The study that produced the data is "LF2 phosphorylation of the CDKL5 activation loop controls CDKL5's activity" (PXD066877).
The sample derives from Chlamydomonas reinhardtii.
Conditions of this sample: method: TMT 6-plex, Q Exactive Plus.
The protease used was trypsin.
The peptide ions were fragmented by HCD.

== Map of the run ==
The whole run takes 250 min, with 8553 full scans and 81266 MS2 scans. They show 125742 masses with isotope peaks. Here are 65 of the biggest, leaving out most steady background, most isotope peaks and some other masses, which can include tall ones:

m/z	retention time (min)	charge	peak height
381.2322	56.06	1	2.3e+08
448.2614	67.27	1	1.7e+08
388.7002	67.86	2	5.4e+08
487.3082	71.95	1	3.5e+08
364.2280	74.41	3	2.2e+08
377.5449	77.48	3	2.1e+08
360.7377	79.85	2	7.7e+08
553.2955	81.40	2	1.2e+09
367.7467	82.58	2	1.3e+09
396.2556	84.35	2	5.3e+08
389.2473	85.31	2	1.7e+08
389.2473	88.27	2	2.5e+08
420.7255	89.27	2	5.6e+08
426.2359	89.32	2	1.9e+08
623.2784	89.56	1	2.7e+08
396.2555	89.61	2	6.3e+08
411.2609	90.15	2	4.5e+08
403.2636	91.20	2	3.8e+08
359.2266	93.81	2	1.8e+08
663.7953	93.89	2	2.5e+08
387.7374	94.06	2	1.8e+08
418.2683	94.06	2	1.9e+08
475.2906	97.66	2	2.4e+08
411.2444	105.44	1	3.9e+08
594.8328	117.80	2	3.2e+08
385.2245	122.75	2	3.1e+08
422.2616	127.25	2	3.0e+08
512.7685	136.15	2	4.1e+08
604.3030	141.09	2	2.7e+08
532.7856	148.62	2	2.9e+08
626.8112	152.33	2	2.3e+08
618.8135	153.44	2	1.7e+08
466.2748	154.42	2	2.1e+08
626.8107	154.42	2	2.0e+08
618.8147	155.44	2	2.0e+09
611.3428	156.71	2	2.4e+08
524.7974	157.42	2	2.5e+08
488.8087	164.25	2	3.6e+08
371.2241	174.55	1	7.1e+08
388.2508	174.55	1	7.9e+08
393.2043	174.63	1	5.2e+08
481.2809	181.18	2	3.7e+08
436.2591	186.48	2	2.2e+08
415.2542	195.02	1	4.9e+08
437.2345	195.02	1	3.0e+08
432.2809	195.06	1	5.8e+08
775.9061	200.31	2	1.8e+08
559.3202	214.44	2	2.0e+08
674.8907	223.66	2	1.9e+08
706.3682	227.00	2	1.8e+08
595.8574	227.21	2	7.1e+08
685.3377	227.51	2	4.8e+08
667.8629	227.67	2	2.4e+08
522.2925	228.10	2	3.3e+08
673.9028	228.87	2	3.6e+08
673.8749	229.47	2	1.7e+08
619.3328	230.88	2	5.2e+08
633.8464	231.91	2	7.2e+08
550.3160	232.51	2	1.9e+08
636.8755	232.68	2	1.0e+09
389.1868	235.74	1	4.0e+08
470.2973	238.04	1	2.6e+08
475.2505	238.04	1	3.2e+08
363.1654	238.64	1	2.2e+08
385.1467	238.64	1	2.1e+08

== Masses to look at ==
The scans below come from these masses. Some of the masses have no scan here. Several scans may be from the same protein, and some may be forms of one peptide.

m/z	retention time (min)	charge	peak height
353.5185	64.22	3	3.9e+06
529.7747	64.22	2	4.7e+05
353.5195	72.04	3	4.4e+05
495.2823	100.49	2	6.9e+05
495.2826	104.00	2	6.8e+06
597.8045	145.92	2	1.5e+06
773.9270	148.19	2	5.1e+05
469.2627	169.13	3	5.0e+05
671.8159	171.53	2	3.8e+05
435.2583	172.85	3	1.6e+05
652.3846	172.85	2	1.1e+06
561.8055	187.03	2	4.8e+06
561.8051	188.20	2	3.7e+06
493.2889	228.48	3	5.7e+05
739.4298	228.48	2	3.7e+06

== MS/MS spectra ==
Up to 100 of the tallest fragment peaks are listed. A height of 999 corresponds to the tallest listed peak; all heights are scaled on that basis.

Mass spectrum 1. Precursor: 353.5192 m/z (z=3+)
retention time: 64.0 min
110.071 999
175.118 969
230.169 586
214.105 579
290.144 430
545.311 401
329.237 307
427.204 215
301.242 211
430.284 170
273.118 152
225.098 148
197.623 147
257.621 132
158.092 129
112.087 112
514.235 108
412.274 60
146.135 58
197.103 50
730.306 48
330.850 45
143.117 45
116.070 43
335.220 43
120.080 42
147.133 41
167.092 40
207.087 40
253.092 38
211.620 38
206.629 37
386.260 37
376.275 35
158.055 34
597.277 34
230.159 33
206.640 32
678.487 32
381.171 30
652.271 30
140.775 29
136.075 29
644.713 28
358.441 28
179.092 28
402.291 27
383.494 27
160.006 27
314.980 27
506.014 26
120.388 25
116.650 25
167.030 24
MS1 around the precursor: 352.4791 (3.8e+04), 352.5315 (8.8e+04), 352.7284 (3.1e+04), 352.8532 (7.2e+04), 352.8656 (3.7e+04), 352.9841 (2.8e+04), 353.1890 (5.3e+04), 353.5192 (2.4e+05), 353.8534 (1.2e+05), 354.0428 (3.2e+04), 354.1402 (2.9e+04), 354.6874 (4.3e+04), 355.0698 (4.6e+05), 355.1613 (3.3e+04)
Annotation: 110.071 -> imm(H) | 112.087 -> imm(R-NH3) | 158.092 -> y1-NH3 | 175.118 -> y1 | 197.103 -> int(SH-CO) | 207.087 -> int(SH-H2O) | 214.105 -> y3^2 | 225.098 -> int(SH) | 230.169 -> intact tag | 253.092 -> int(HD) | 257.621 -> y4^2 | 273.118 -> y2-NH3 | 290.144 -> y2 | 301.242 -> a1 | 329.237 -> b1 | 402.291 -> a2 | 412.274 -> b2-H2O | 427.204 -> y3 | 430.284 -> b2 | 514.235 -> y4 | 545.311 -> b3 | 730.306 -> y6
Possible identities:
1. [TMT6plex]-VTDSHDR (high)
Protein: Dynein axonemal heavy chain 7 (CHLRE_02g141606v5, A0A2K3E486)

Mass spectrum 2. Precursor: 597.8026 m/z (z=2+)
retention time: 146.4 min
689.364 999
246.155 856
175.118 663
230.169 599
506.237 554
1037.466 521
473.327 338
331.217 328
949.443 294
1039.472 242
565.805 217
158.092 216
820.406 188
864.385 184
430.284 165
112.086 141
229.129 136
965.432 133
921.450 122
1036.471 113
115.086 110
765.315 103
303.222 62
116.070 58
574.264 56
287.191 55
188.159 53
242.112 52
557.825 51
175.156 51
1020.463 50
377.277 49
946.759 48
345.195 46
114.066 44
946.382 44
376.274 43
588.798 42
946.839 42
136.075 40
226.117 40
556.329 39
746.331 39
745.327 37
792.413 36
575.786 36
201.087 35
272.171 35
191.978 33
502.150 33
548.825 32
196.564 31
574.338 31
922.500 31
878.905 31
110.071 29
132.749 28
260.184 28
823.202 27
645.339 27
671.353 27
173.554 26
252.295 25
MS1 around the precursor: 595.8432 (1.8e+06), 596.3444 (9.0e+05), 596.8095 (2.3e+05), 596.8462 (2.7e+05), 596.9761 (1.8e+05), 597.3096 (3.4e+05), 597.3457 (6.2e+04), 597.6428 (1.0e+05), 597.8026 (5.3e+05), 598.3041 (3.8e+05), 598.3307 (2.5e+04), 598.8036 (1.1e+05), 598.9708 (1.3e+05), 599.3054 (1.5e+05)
Annotation: 112.086 -> imm(R-NH3) | 158.092 -> y1-NH3 | 175.118 -> y1 | 201.087 -> int(EA) | 229.129 -> y2-NH3 | 230.169 -> intact tag | 246.155 -> y2 | 303.222 -> a1 | 331.217 -> b1 | 430.284 -> b2 | 506.237 -> y4 | 556.329 -> b4-H2O | 574.338 -> b4 | 588.798 -> precursor-H2O^2 | 671.353 -> b5-H2O | 689.364 -> b5 | 765.315 -> y7 | 792.413 -> a6 | 820.406 -> b6 | 864.385 -> y8 | 921.450 -> a7 | 949.443 -> b7
Possible identities:
1. [TMT6plex]-TVGSDMEAR (high)
Protein: Uncharacterized protein (CHLRE_02g147300v5, A0A2K3E3M7)

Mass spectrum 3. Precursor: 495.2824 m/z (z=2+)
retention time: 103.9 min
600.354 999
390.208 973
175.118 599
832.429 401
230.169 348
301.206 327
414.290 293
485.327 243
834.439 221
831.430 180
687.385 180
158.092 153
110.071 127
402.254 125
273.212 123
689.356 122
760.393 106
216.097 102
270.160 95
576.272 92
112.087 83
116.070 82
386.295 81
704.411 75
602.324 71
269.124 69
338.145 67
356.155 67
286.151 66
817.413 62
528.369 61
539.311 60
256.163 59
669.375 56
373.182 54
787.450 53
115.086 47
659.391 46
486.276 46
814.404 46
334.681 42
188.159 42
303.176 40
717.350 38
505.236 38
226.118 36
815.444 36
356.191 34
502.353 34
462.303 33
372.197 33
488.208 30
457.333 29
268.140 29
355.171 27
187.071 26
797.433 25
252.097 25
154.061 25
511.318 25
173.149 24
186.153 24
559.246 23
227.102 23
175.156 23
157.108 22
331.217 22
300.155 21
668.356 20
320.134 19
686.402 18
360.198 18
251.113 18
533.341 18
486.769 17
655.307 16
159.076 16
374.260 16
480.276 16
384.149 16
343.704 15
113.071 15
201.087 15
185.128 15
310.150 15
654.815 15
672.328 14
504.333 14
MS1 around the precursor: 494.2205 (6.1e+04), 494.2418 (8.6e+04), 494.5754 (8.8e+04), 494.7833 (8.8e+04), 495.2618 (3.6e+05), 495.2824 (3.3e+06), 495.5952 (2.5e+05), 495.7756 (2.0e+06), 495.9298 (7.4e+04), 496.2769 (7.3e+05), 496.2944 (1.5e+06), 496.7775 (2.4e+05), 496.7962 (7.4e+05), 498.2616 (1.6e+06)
Annotation: 112.087 -> imm(R-NH3) | 157.108 -> y1-H2O | 158.092 -> y1-NH3 | 159.076 -> int(AD-CO) | 175.118 -> y1 | 185.128 -> int(IA) | 187.071 -> int(AD) | 216.097 -> int(SQ) | 230.169 -> intact tag | 273.212 -> a1 | 286.151 -> y2-NH3 | 300.155 -> int(IAD) | 301.206 -> b1 | 303.176 -> y2 | 372.197 -> y3-H2O | 373.182 -> y3-NH3 | 386.295 -> a2 | 390.208 -> y3 | 414.290 -> b2 | 457.333 -> a3 | 485.327 -> b3 | 486.276 -> precursor-H2O^2 | 486.769 -> precursor-NH3^2 | 488.208 -> y4-NH3 | 505.236 -> y4 | 559.246 -> y5-NH3 | 576.272 -> y5 | 600.354 -> b4 | 659.391 -> a5 | 669.375 -> b5-H2O | 672.328 -> y6-NH3 | 687.385 -> b5 | 689.356 -> y6 | 787.450 -> a6 | 797.433 -> b6-H2O | 815.444 -> b6
Possible identities:
1. [TMT6plex]-AIADSQR (high)
Protein: Dynein axonemal heavy chain 7 (CHLRE_02g141606v5, A0A2K3E486)

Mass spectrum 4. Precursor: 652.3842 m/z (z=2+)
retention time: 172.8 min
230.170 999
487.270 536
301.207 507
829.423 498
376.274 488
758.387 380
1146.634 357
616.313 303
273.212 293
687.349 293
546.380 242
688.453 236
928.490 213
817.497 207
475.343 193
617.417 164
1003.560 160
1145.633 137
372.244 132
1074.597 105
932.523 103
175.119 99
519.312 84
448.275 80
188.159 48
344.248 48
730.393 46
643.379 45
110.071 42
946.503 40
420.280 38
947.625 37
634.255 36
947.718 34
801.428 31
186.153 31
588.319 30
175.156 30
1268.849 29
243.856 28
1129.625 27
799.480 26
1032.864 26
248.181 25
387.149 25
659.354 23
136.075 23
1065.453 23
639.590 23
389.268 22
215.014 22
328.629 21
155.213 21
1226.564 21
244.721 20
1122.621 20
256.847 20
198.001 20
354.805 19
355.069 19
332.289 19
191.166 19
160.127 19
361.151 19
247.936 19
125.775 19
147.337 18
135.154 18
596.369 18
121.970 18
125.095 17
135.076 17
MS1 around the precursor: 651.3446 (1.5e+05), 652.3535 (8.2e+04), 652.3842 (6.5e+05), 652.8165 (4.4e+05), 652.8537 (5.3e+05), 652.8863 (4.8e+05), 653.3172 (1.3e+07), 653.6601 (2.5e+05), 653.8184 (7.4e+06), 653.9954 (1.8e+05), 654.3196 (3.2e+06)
Annotation: 230.170 -> intact tag | 273.212 -> a1 | 301.207 -> b1 | 344.248 -> a2 | 372.244 -> b2 | 376.274 -> y1 | 387.149 -> int(ADEA) | 475.343 -> y2 | 487.270 -> b3 | 546.380 -> y3 | 588.319 -> a4 | 616.313 -> b4 | 617.417 -> y4 | 643.379 -> precursor-H2O^2 | 659.354 -> a5 | 687.349 -> b5 | 688.453 -> y5 | 730.393 -> a6 | 758.387 -> b6 | 799.480 -> y6-H2O | 801.428 -> a7 | 817.497 -> y6 | 829.423 -> b7 | 928.490 -> b8 | 932.523 -> y7 | 1003.560 -> y8
Possible identities:
1. [TMT6plex]-AADEAAAVK[TMT6plex] (high)
Protein: Activator of Hsp90 ATPase AHSA1-like N-terminal domain-containing protein (CHLRE_07g321850v5, A0A2K3DJ31)

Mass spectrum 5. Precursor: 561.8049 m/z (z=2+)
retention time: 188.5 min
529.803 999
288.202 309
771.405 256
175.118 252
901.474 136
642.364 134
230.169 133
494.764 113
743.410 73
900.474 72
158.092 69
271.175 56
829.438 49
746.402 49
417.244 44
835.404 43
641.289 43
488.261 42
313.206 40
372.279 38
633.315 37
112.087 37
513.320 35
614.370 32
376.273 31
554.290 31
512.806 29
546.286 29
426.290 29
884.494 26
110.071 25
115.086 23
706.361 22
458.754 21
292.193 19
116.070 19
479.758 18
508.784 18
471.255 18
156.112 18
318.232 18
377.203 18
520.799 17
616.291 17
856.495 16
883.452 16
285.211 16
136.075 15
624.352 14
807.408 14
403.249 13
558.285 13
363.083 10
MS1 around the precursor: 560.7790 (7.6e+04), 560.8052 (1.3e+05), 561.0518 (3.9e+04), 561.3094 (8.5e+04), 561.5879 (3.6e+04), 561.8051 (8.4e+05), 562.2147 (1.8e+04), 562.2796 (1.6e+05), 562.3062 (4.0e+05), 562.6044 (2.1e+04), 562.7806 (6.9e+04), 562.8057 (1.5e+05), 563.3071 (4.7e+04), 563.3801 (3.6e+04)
Annotation: 112.087 -> imm(R-NH3) | 158.092 -> y1-NH3 | 175.118 -> y1 | 230.169 -> intact tag | 271.175 -> y2-NH3 | 288.202 -> y2 | 377.203 -> b1 | 417.244 -> y3 | 426.290 -> b2-CH4SO | 513.320 -> b3-CH4SO | 529.803 -> precursor-CH4SO^2 | 546.286 -> y4 | 616.291 -> y5-NH3 | 633.315 -> y5 | 642.364 -> b4-CH4SO | 706.361 -> b4 | 746.402 -> y6 | 771.405 -> b5-CH4SO | 807.408 -> a5 | 835.404 -> b5 | 884.494 -> b6-CH4SO
Possible identities:
1. [TMT6plex]-M[Oxidation]LSEELR (high)
Protein: Dynein axonemal heavy chain 7 (CHLRE_02g141606v5, A0A2K3E486)

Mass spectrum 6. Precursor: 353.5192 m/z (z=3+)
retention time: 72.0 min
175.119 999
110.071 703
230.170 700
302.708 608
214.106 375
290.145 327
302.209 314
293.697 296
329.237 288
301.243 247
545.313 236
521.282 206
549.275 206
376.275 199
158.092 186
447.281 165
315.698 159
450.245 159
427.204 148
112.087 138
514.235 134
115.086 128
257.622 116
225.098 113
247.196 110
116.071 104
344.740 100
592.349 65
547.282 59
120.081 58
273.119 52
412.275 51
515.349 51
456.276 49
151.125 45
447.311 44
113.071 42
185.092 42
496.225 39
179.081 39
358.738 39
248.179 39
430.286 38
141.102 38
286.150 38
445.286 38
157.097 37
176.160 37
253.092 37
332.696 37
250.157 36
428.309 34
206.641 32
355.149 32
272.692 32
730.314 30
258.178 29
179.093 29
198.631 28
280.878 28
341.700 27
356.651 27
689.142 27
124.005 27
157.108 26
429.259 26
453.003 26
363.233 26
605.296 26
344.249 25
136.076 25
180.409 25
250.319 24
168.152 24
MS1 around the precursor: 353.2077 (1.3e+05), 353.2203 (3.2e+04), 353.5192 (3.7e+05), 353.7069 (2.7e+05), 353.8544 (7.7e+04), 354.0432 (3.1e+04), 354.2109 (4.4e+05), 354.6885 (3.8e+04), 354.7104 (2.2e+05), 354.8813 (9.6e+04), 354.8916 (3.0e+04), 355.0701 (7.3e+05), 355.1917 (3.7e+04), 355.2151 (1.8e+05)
The same precursor as scan 1, but 8 min later. Shared peaks include scan 1's b3, y1, y2, y3, y3^2, y4, y4^2 and y6.
Annotation: 110.071 -> imm(H) | 112.087 -> imm(R-NH3) | 157.108 -> y1-H2O | 158.092 -> y1-NH3 | 175.119 -> y1 | 214.106 -> y3^2 | 225.098 -> int(SH) | 230.170 -> intact tag | 253.092 -> int(HD) | 257.622 -> y4^2 | 273.119 -> y2-NH3 | 290.145 -> y2 | 301.243 -> a1 | 329.237 -> b1 | 356.651 -> y6-H2O^2 | 412.275 -> b2-H2O | 427.204 -> y3 | 430.286 -> b2 | 496.225 -> y4-H2O | 514.235 -> y4 | 545.313 -> b3 | 730.314 -> y6
Possible identities:
1. [TMT6plex]-VTDSHDR (high)
Protein: Dynein axonemal heavy chain 7 (CHLRE_02g141606v5, A0A2K3E486)

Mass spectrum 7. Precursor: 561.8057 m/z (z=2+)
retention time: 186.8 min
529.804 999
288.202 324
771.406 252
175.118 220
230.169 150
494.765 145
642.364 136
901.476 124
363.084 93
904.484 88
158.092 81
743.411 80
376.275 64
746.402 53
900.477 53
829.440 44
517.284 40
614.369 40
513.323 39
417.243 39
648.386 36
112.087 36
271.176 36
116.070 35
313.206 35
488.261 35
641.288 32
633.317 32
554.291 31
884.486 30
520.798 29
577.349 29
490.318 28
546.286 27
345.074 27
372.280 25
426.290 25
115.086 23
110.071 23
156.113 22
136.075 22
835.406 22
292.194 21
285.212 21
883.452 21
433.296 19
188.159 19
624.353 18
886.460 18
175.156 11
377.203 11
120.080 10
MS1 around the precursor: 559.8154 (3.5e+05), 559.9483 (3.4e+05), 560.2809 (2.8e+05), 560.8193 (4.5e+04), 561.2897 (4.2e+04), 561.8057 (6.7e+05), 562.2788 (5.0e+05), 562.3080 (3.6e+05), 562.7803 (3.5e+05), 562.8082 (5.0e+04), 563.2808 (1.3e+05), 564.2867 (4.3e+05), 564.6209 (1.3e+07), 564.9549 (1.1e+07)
Same precursor as scan 5, but 2 min earlier. The peaks in common include scan 5's b1, b5, y1, y2, y3, y4, y5 and y6.
Annotation: 112.087 -> imm(R-NH3) | 158.092 -> y1-NH3 | 175.118 -> y1 | 230.169 -> intact tag | 271.176 -> y2-NH3 | 288.202 -> y2 | 377.203 -> b1 | 417.243 -> y3 | 426.290 -> b2-CH4SO | 513.323 -> b3-CH4SO | 529.804 -> precursor-CH4SO^2 | 546.286 -> y4 | 633.317 -> y5 | 642.364 -> b4-CH4SO | 746.402 -> y6 | 771.406 -> b5-CH4SO | 835.406 -> b5 | 884.486 -> b6-CH4SO
Possible identities:
1. [TMT6plex]-M[Oxidation]LSEELR (high)
Protein: Dynein axonemal heavy chain 7 (CHLRE_02g141606v5, A0A2K3E486)

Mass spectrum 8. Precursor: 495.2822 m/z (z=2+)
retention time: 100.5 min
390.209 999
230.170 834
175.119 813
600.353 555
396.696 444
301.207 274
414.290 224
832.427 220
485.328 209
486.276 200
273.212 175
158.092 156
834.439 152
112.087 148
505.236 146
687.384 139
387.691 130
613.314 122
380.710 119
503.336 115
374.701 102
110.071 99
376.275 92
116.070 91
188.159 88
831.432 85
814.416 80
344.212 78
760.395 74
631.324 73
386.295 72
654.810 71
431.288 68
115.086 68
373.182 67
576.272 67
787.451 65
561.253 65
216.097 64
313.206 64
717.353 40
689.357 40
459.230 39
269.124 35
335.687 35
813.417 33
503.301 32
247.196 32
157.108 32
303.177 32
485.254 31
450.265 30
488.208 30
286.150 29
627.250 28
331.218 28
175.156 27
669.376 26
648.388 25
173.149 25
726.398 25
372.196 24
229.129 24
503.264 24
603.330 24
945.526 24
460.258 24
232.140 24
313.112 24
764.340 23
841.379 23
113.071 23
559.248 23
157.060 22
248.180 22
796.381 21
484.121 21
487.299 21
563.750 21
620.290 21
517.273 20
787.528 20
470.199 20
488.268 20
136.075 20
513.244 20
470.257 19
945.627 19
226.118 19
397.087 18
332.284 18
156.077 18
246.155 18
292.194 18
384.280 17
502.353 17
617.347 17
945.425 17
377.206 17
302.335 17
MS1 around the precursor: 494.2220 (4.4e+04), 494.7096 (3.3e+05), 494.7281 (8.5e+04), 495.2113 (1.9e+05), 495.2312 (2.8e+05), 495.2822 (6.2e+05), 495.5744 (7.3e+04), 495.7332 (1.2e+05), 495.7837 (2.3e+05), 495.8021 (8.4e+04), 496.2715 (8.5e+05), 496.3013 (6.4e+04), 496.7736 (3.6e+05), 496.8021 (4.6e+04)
The same precursor as scan 3, but 3 min earlier. Shared peaks include that scan's b4, b5, y1, y2, y3, y4, y5 and y6.
Annotation: 112.087 -> imm(R-NH3) | 157.108 -> y1-H2O | 158.092 -> y1-NH3 | 175.119 -> y1 | 216.097 -> int(SQ) | 230.170 -> intact tag | 273.212 -> a1 | 286.150 -> y2-NH3 | 301.207 -> b1 | 303.177 -> y2 | 372.196 -> y3-H2O | 373.182 -> y3-NH3 | 386.295 -> a2 | 390.209 -> y3 | 414.290 -> b2 | 485.328 -> b3 | 486.276 -> precursor-H2O^2 | 488.208 -> y4-NH3 | 505.236 -> y4 | 559.248 -> y5-NH3 | 576.272 -> y5 | 600.353 -> b4 | 669.376 -> b5-H2O | 687.384 -> b5 | 689.357 -> y6
Possible identities:
1. [TMT6plex]-AIADSQR (high)
Protein: Dynein axonemal heavy chain 7 (CHLRE_02g141606v5, A0A2K3E486)

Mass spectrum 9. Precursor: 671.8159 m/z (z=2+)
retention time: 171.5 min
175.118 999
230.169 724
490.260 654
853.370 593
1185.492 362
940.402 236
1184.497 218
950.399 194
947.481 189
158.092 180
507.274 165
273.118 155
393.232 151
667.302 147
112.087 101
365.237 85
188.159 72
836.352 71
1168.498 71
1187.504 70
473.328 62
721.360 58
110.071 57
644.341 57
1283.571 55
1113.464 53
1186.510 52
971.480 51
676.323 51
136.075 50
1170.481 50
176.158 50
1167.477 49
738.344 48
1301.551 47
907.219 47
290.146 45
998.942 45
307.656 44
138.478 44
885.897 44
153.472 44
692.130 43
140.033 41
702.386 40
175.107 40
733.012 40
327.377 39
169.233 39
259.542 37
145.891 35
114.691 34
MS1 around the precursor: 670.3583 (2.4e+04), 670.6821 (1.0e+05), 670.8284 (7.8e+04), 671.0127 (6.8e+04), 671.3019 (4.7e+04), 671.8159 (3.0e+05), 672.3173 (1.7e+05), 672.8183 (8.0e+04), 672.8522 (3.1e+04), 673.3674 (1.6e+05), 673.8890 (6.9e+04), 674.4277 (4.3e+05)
Annotation: 112.087 -> imm(R-NH3) | 136.075 -> imm(Y) | 158.092 -> y1-NH3 | 175.118 -> y1 | 230.169 -> intact tag | 273.118 -> y2-NH3 | 290.146 -> y2 | 365.237 -> a1 | 393.232 -> b1 | 490.260 -> y4 | 507.274 -> b2 | 667.302 -> b3 | 676.323 -> y6 | 738.344 -> b4 | 836.352 -> y7 | 853.370 -> b5 | 940.402 -> b6 | 950.399 -> y8 | 1168.498 -> b8
Possible identities:
1. [TMT6plex]-YNC[Carbamidomethyl]ADSLDR (high)
Protein: WW domain-containing protein (CHLRE_01g009300v5, A0A2K3E5C9)

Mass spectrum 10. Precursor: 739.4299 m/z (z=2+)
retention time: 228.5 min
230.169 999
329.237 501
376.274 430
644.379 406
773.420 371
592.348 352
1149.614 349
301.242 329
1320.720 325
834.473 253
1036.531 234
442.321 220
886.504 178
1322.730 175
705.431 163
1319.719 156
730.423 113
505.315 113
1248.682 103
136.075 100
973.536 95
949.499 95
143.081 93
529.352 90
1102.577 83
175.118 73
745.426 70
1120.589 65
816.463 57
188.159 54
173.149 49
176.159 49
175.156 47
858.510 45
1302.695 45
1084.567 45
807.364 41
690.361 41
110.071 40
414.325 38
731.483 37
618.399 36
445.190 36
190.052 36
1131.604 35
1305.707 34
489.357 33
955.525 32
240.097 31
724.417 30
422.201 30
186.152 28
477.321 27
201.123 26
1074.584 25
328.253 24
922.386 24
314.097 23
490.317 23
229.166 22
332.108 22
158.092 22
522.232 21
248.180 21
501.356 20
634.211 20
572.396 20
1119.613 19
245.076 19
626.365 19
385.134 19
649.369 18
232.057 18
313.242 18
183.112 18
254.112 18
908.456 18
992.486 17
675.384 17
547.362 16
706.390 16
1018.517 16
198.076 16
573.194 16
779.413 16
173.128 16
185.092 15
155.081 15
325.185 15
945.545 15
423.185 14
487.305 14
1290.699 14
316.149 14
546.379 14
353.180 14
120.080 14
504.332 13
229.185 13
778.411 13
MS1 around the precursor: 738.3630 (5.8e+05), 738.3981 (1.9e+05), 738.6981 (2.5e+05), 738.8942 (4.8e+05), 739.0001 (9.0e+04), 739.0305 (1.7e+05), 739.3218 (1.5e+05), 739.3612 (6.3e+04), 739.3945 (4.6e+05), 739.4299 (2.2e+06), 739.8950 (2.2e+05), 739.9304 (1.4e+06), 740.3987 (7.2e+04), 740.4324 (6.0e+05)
Annotation: 173.128 -> int(LS-CO) | 183.112 -> int(LS-H2O) | 201.123 -> int(LS) | 230.169 -> intact tag | 245.076 -> int(DE) | 301.242 -> a1 | 314.097 -> int(SDE-H2O) | 316.149 -> int(LSD) | 329.237 -> b1 | 332.108 -> int(SDE) | 376.274 -> y1 | 414.325 -> a2 | 442.321 -> b2 | 445.190 -> int(LSDE) | 487.305 -> y2-H2O | 501.356 -> a3 | 505.315 -> y2 | 529.352 -> b3 | 592.348 -> y3 | 626.365 -> b4-H2O | 644.379 -> b4 | 705.431 -> y4 | 730.423 -> precursor-H2O^2 | 745.426 -> a5 | 773.420 -> b5 | 816.463 -> y5-H2O | 834.473 -> y5 | 858.510 -> a6 | 886.504 -> b6 | 945.545 -> a7 | 949.499 -> y6 | 955.525 -> b7-H2O | 973.536 -> b7 | 1018.517 -> y7-H2O | 1036.531 -> y7 | 1074.584 -> a8 | 1084.567 -> b8-H2O | 1102.577 -> b8 | 1131.604 -> y8-H2O | 1149.614 -> y8
Possible identities:
1. [TMT6plex]-VLSDEISEK[TMT6plex] (high)
Protein: Dynein axonemal heavy chain 7 (CHLRE_02g141606v5, A0A2K3E486)

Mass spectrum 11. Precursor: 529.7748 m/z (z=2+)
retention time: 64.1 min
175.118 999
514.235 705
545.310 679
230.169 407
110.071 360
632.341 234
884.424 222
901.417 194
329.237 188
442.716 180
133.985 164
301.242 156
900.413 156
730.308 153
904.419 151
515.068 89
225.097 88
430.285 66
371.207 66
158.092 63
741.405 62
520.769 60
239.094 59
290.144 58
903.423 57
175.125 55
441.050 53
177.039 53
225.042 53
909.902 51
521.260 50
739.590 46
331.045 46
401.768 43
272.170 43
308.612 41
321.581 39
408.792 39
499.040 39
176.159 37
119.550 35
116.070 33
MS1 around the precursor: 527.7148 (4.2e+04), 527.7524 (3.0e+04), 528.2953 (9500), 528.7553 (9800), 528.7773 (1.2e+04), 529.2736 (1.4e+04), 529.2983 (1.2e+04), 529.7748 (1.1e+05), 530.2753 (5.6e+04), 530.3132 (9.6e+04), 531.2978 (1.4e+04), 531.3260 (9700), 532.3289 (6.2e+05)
Same neutral mass as scan 1, at another charge and at about the same time. Shared peaks include scan 1's b1, b2, b3, y1, y2, y4 and y6.
Annotation: 110.071 -> imm(H) | 158.092 -> y1-NH3 | 175.118 -> y1 | 225.097 -> int(SH) | 230.169 -> intact tag | 290.144 -> y2 | 301.242 -> a1 | 329.237 -> b1 | 430.285 -> b2 | 442.716 -> b6^2 | 514.235 -> y4 | 520.769 -> precursor-H2O^2 | 521.260 -> precursor-NH3^2 | 545.310 -> b3 | 632.341 -> b4 | 730.308 -> y6 | 884.424 -> b6
Possible identities:
1. [TMT6plex]-VTDSHDR (high)
Protein: Dynein axonemal heavy chain 7 (CHLRE_02g141606v5, A0A2K3E486)

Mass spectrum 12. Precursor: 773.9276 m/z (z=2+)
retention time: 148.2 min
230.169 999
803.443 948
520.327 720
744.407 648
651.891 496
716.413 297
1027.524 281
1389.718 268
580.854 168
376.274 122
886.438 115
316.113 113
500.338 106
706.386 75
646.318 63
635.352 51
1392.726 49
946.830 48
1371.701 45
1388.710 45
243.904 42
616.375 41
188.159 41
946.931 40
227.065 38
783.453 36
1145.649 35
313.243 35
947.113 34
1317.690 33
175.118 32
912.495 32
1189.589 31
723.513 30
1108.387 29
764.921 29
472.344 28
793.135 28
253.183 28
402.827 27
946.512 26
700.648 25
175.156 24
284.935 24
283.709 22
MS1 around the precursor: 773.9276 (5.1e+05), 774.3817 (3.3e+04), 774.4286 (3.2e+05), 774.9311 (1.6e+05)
Annotation: 227.065 -> b2-H2O | 230.169 -> intact tag | 316.113 -> b3 | 376.274 -> y1 | 500.338 -> int(AAK[TMT6plex]) | 520.327 -> y3 | 580.854 -> y7^2 | 616.375 -> y8^2 | 635.352 -> y4 | 651.891 -> y9^2 | 706.386 -> y5 | 716.413 -> a5 | 744.407 -> b5 | 764.921 -> precursor-H2O^2 | 803.443 -> y6 | 912.495 -> b7 | 1027.524 -> b8
Possible identities:
1. [Acetyl]-SDAAK[TMT6plex]PADGSK[TMT6plex] (high)
Protein: Activator of Hsp90 ATPase AHSA1-like N-terminal domain-containing protein (CHLRE_07g321850v5, A0A2K3DJ31)

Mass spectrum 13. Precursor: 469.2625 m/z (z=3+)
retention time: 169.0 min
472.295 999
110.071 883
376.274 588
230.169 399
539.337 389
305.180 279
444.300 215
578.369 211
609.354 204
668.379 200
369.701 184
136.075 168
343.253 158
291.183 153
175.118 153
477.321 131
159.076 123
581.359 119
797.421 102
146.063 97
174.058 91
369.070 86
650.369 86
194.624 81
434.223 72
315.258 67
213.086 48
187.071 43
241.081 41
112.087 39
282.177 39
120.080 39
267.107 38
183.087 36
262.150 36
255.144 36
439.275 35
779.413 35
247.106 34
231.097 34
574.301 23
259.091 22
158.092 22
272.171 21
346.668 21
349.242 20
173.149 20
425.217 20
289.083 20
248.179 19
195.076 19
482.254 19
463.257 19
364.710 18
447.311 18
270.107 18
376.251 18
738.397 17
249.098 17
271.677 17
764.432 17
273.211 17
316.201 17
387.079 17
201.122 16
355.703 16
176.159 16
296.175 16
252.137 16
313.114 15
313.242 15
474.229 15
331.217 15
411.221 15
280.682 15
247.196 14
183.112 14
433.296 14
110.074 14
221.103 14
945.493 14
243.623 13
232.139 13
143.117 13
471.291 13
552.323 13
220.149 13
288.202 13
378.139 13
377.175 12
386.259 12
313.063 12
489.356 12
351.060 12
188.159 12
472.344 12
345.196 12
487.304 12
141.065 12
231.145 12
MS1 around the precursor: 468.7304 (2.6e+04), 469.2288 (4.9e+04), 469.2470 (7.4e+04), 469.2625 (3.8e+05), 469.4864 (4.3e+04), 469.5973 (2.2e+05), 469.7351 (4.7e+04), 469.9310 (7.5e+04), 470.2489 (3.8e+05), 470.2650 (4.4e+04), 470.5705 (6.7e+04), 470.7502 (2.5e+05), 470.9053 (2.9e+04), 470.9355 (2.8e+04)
Annotation: 110.071 -> imm(H) | 136.075 -> imm(Y) | 230.169 -> intact tag | 231.097 -> int(EE-CO) | 241.081 -> int(EE-H2O) | 249.098 -> int(EH-H2O) | 259.091 -> int(EE) | 267.107 -> int(EH) | 296.175 -> b3-H2O^2 | 305.180 -> b3^2 | 315.258 -> a1 | 343.253 -> b1 | 369.701 -> b4^2 | 376.274 -> y1 | 425.217 -> b5-H2O^2 | 434.223 -> b5^2 | 444.300 -> a2 | 463.257 -> precursor-H2O^3 | 472.295 -> b2 | 539.337 -> y2 | 581.359 -> a3 | 609.354 -> b3 | 650.369 -> y3-H2O | 668.379 -> y3 | 738.397 -> b4 | 779.413 -> y4-H2O | 797.421 -> y4
Possible identities:
1. [TMT6plex]-LEHEEYK[TMT6plex] (high)
Protein: Uncharacterized protein (CHLRE_02g147300v5, A0A2K3E3M7)

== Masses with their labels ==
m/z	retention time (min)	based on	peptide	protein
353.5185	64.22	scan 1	[TMT6plex]-VTDSHDR	Dynein axonemal heavy chain 7 (A0A2K3E486)
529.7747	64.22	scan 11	[TMT6plex]-VTDSHDR	Dynein axonemal heavy chain 7 (A0A2K3E486)
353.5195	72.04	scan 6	[TMT6plex]-VTDSHDR	Dynein axonemal heavy chain 7 (A0A2K3E486)
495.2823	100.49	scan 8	[TMT6plex]-AIADSQR	Dynein axonemal heavy chain 7 (A0A2K3E486)
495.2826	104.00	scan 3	[TMT6plex]-AIADSQR	Dynein axonemal heavy chain 7 (A0A2K3E486)
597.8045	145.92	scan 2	[TMT6plex]-TVGSDMEAR	Uncharacterized protein (A0A2K3E3M7)
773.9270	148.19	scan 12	[Acetyl]-SDAAK[TMT6plex]PADGSK[TMT6plex]	Activator of Hsp90 ATPase AHSA1-like N-terminal domain-containing protein (A0A2K3DJ31)
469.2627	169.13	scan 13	[TMT6plex]-LEHEEYK[TMT6plex]	Uncharacterized protein (A0A2K3E3M7)
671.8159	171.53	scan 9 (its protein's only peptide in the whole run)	[TMT6plex]-YNC[Carbamidomethyl]ADSLDR	WW domain-containing protein (A0A2K3E5C9) (rests on one peptide)
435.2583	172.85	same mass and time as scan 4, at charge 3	[TMT6plex]-AADEAAAVK[TMT6plex]	Activator of Hsp90 ATPase AHSA1-like N-terminal domain-containing protein (A0A2K3DJ31)
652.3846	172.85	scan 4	[TMT6plex]-AADEAAAVK[TMT6plex]	Activator of Hsp90 ATPase AHSA1-like N-terminal domain-containing protein (A0A2K3DJ31)
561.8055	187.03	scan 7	[TMT6plex]-M[Oxidation]LSEELR	Dynein axonemal heavy chain 7 (A0A2K3E486)
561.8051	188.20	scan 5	[TMT6plex]-M[Oxidation]LSEELR	Dynein axonemal heavy chain 7 (A0A2K3E486)
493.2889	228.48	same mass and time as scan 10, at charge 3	[TMT6plex]-VLSDEISEK[TMT6plex]	Dynein axonemal heavy chain 7 (A0A2K3E486)
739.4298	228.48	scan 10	[TMT6plex]-VLSDEISEK[TMT6plex]	Dynein axonemal heavy chain 7 (A0A2K3E486)

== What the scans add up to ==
- Scans 1, 3, 5, 6, 7, 8, 10 and 11: 4 peptides of Dynein axonemal heavy chain 7 (CHLRE_02g141606v5, A0A2K3E486). These scans cover residues 3302-3310, 3366-3372, 3422-3428 and 3774-3780 of its 4152 residues.
- Scans 2 and 13: 2 peptides of Uncharacterized protein (CHLRE_02g147300v5, A0A2K3E3M7). These scans cover residues 63-69 and 156-164 of its 254 residues.
- Scans 4 and 12: 2 peptides of Activator of Hsp90 ATPase AHSA1-like N-terminal domain-containing protein (CHLRE_07g321850v5, A0A2K3DJ31). These scans cover residues 2-12 and 165-173 of its 197 residues.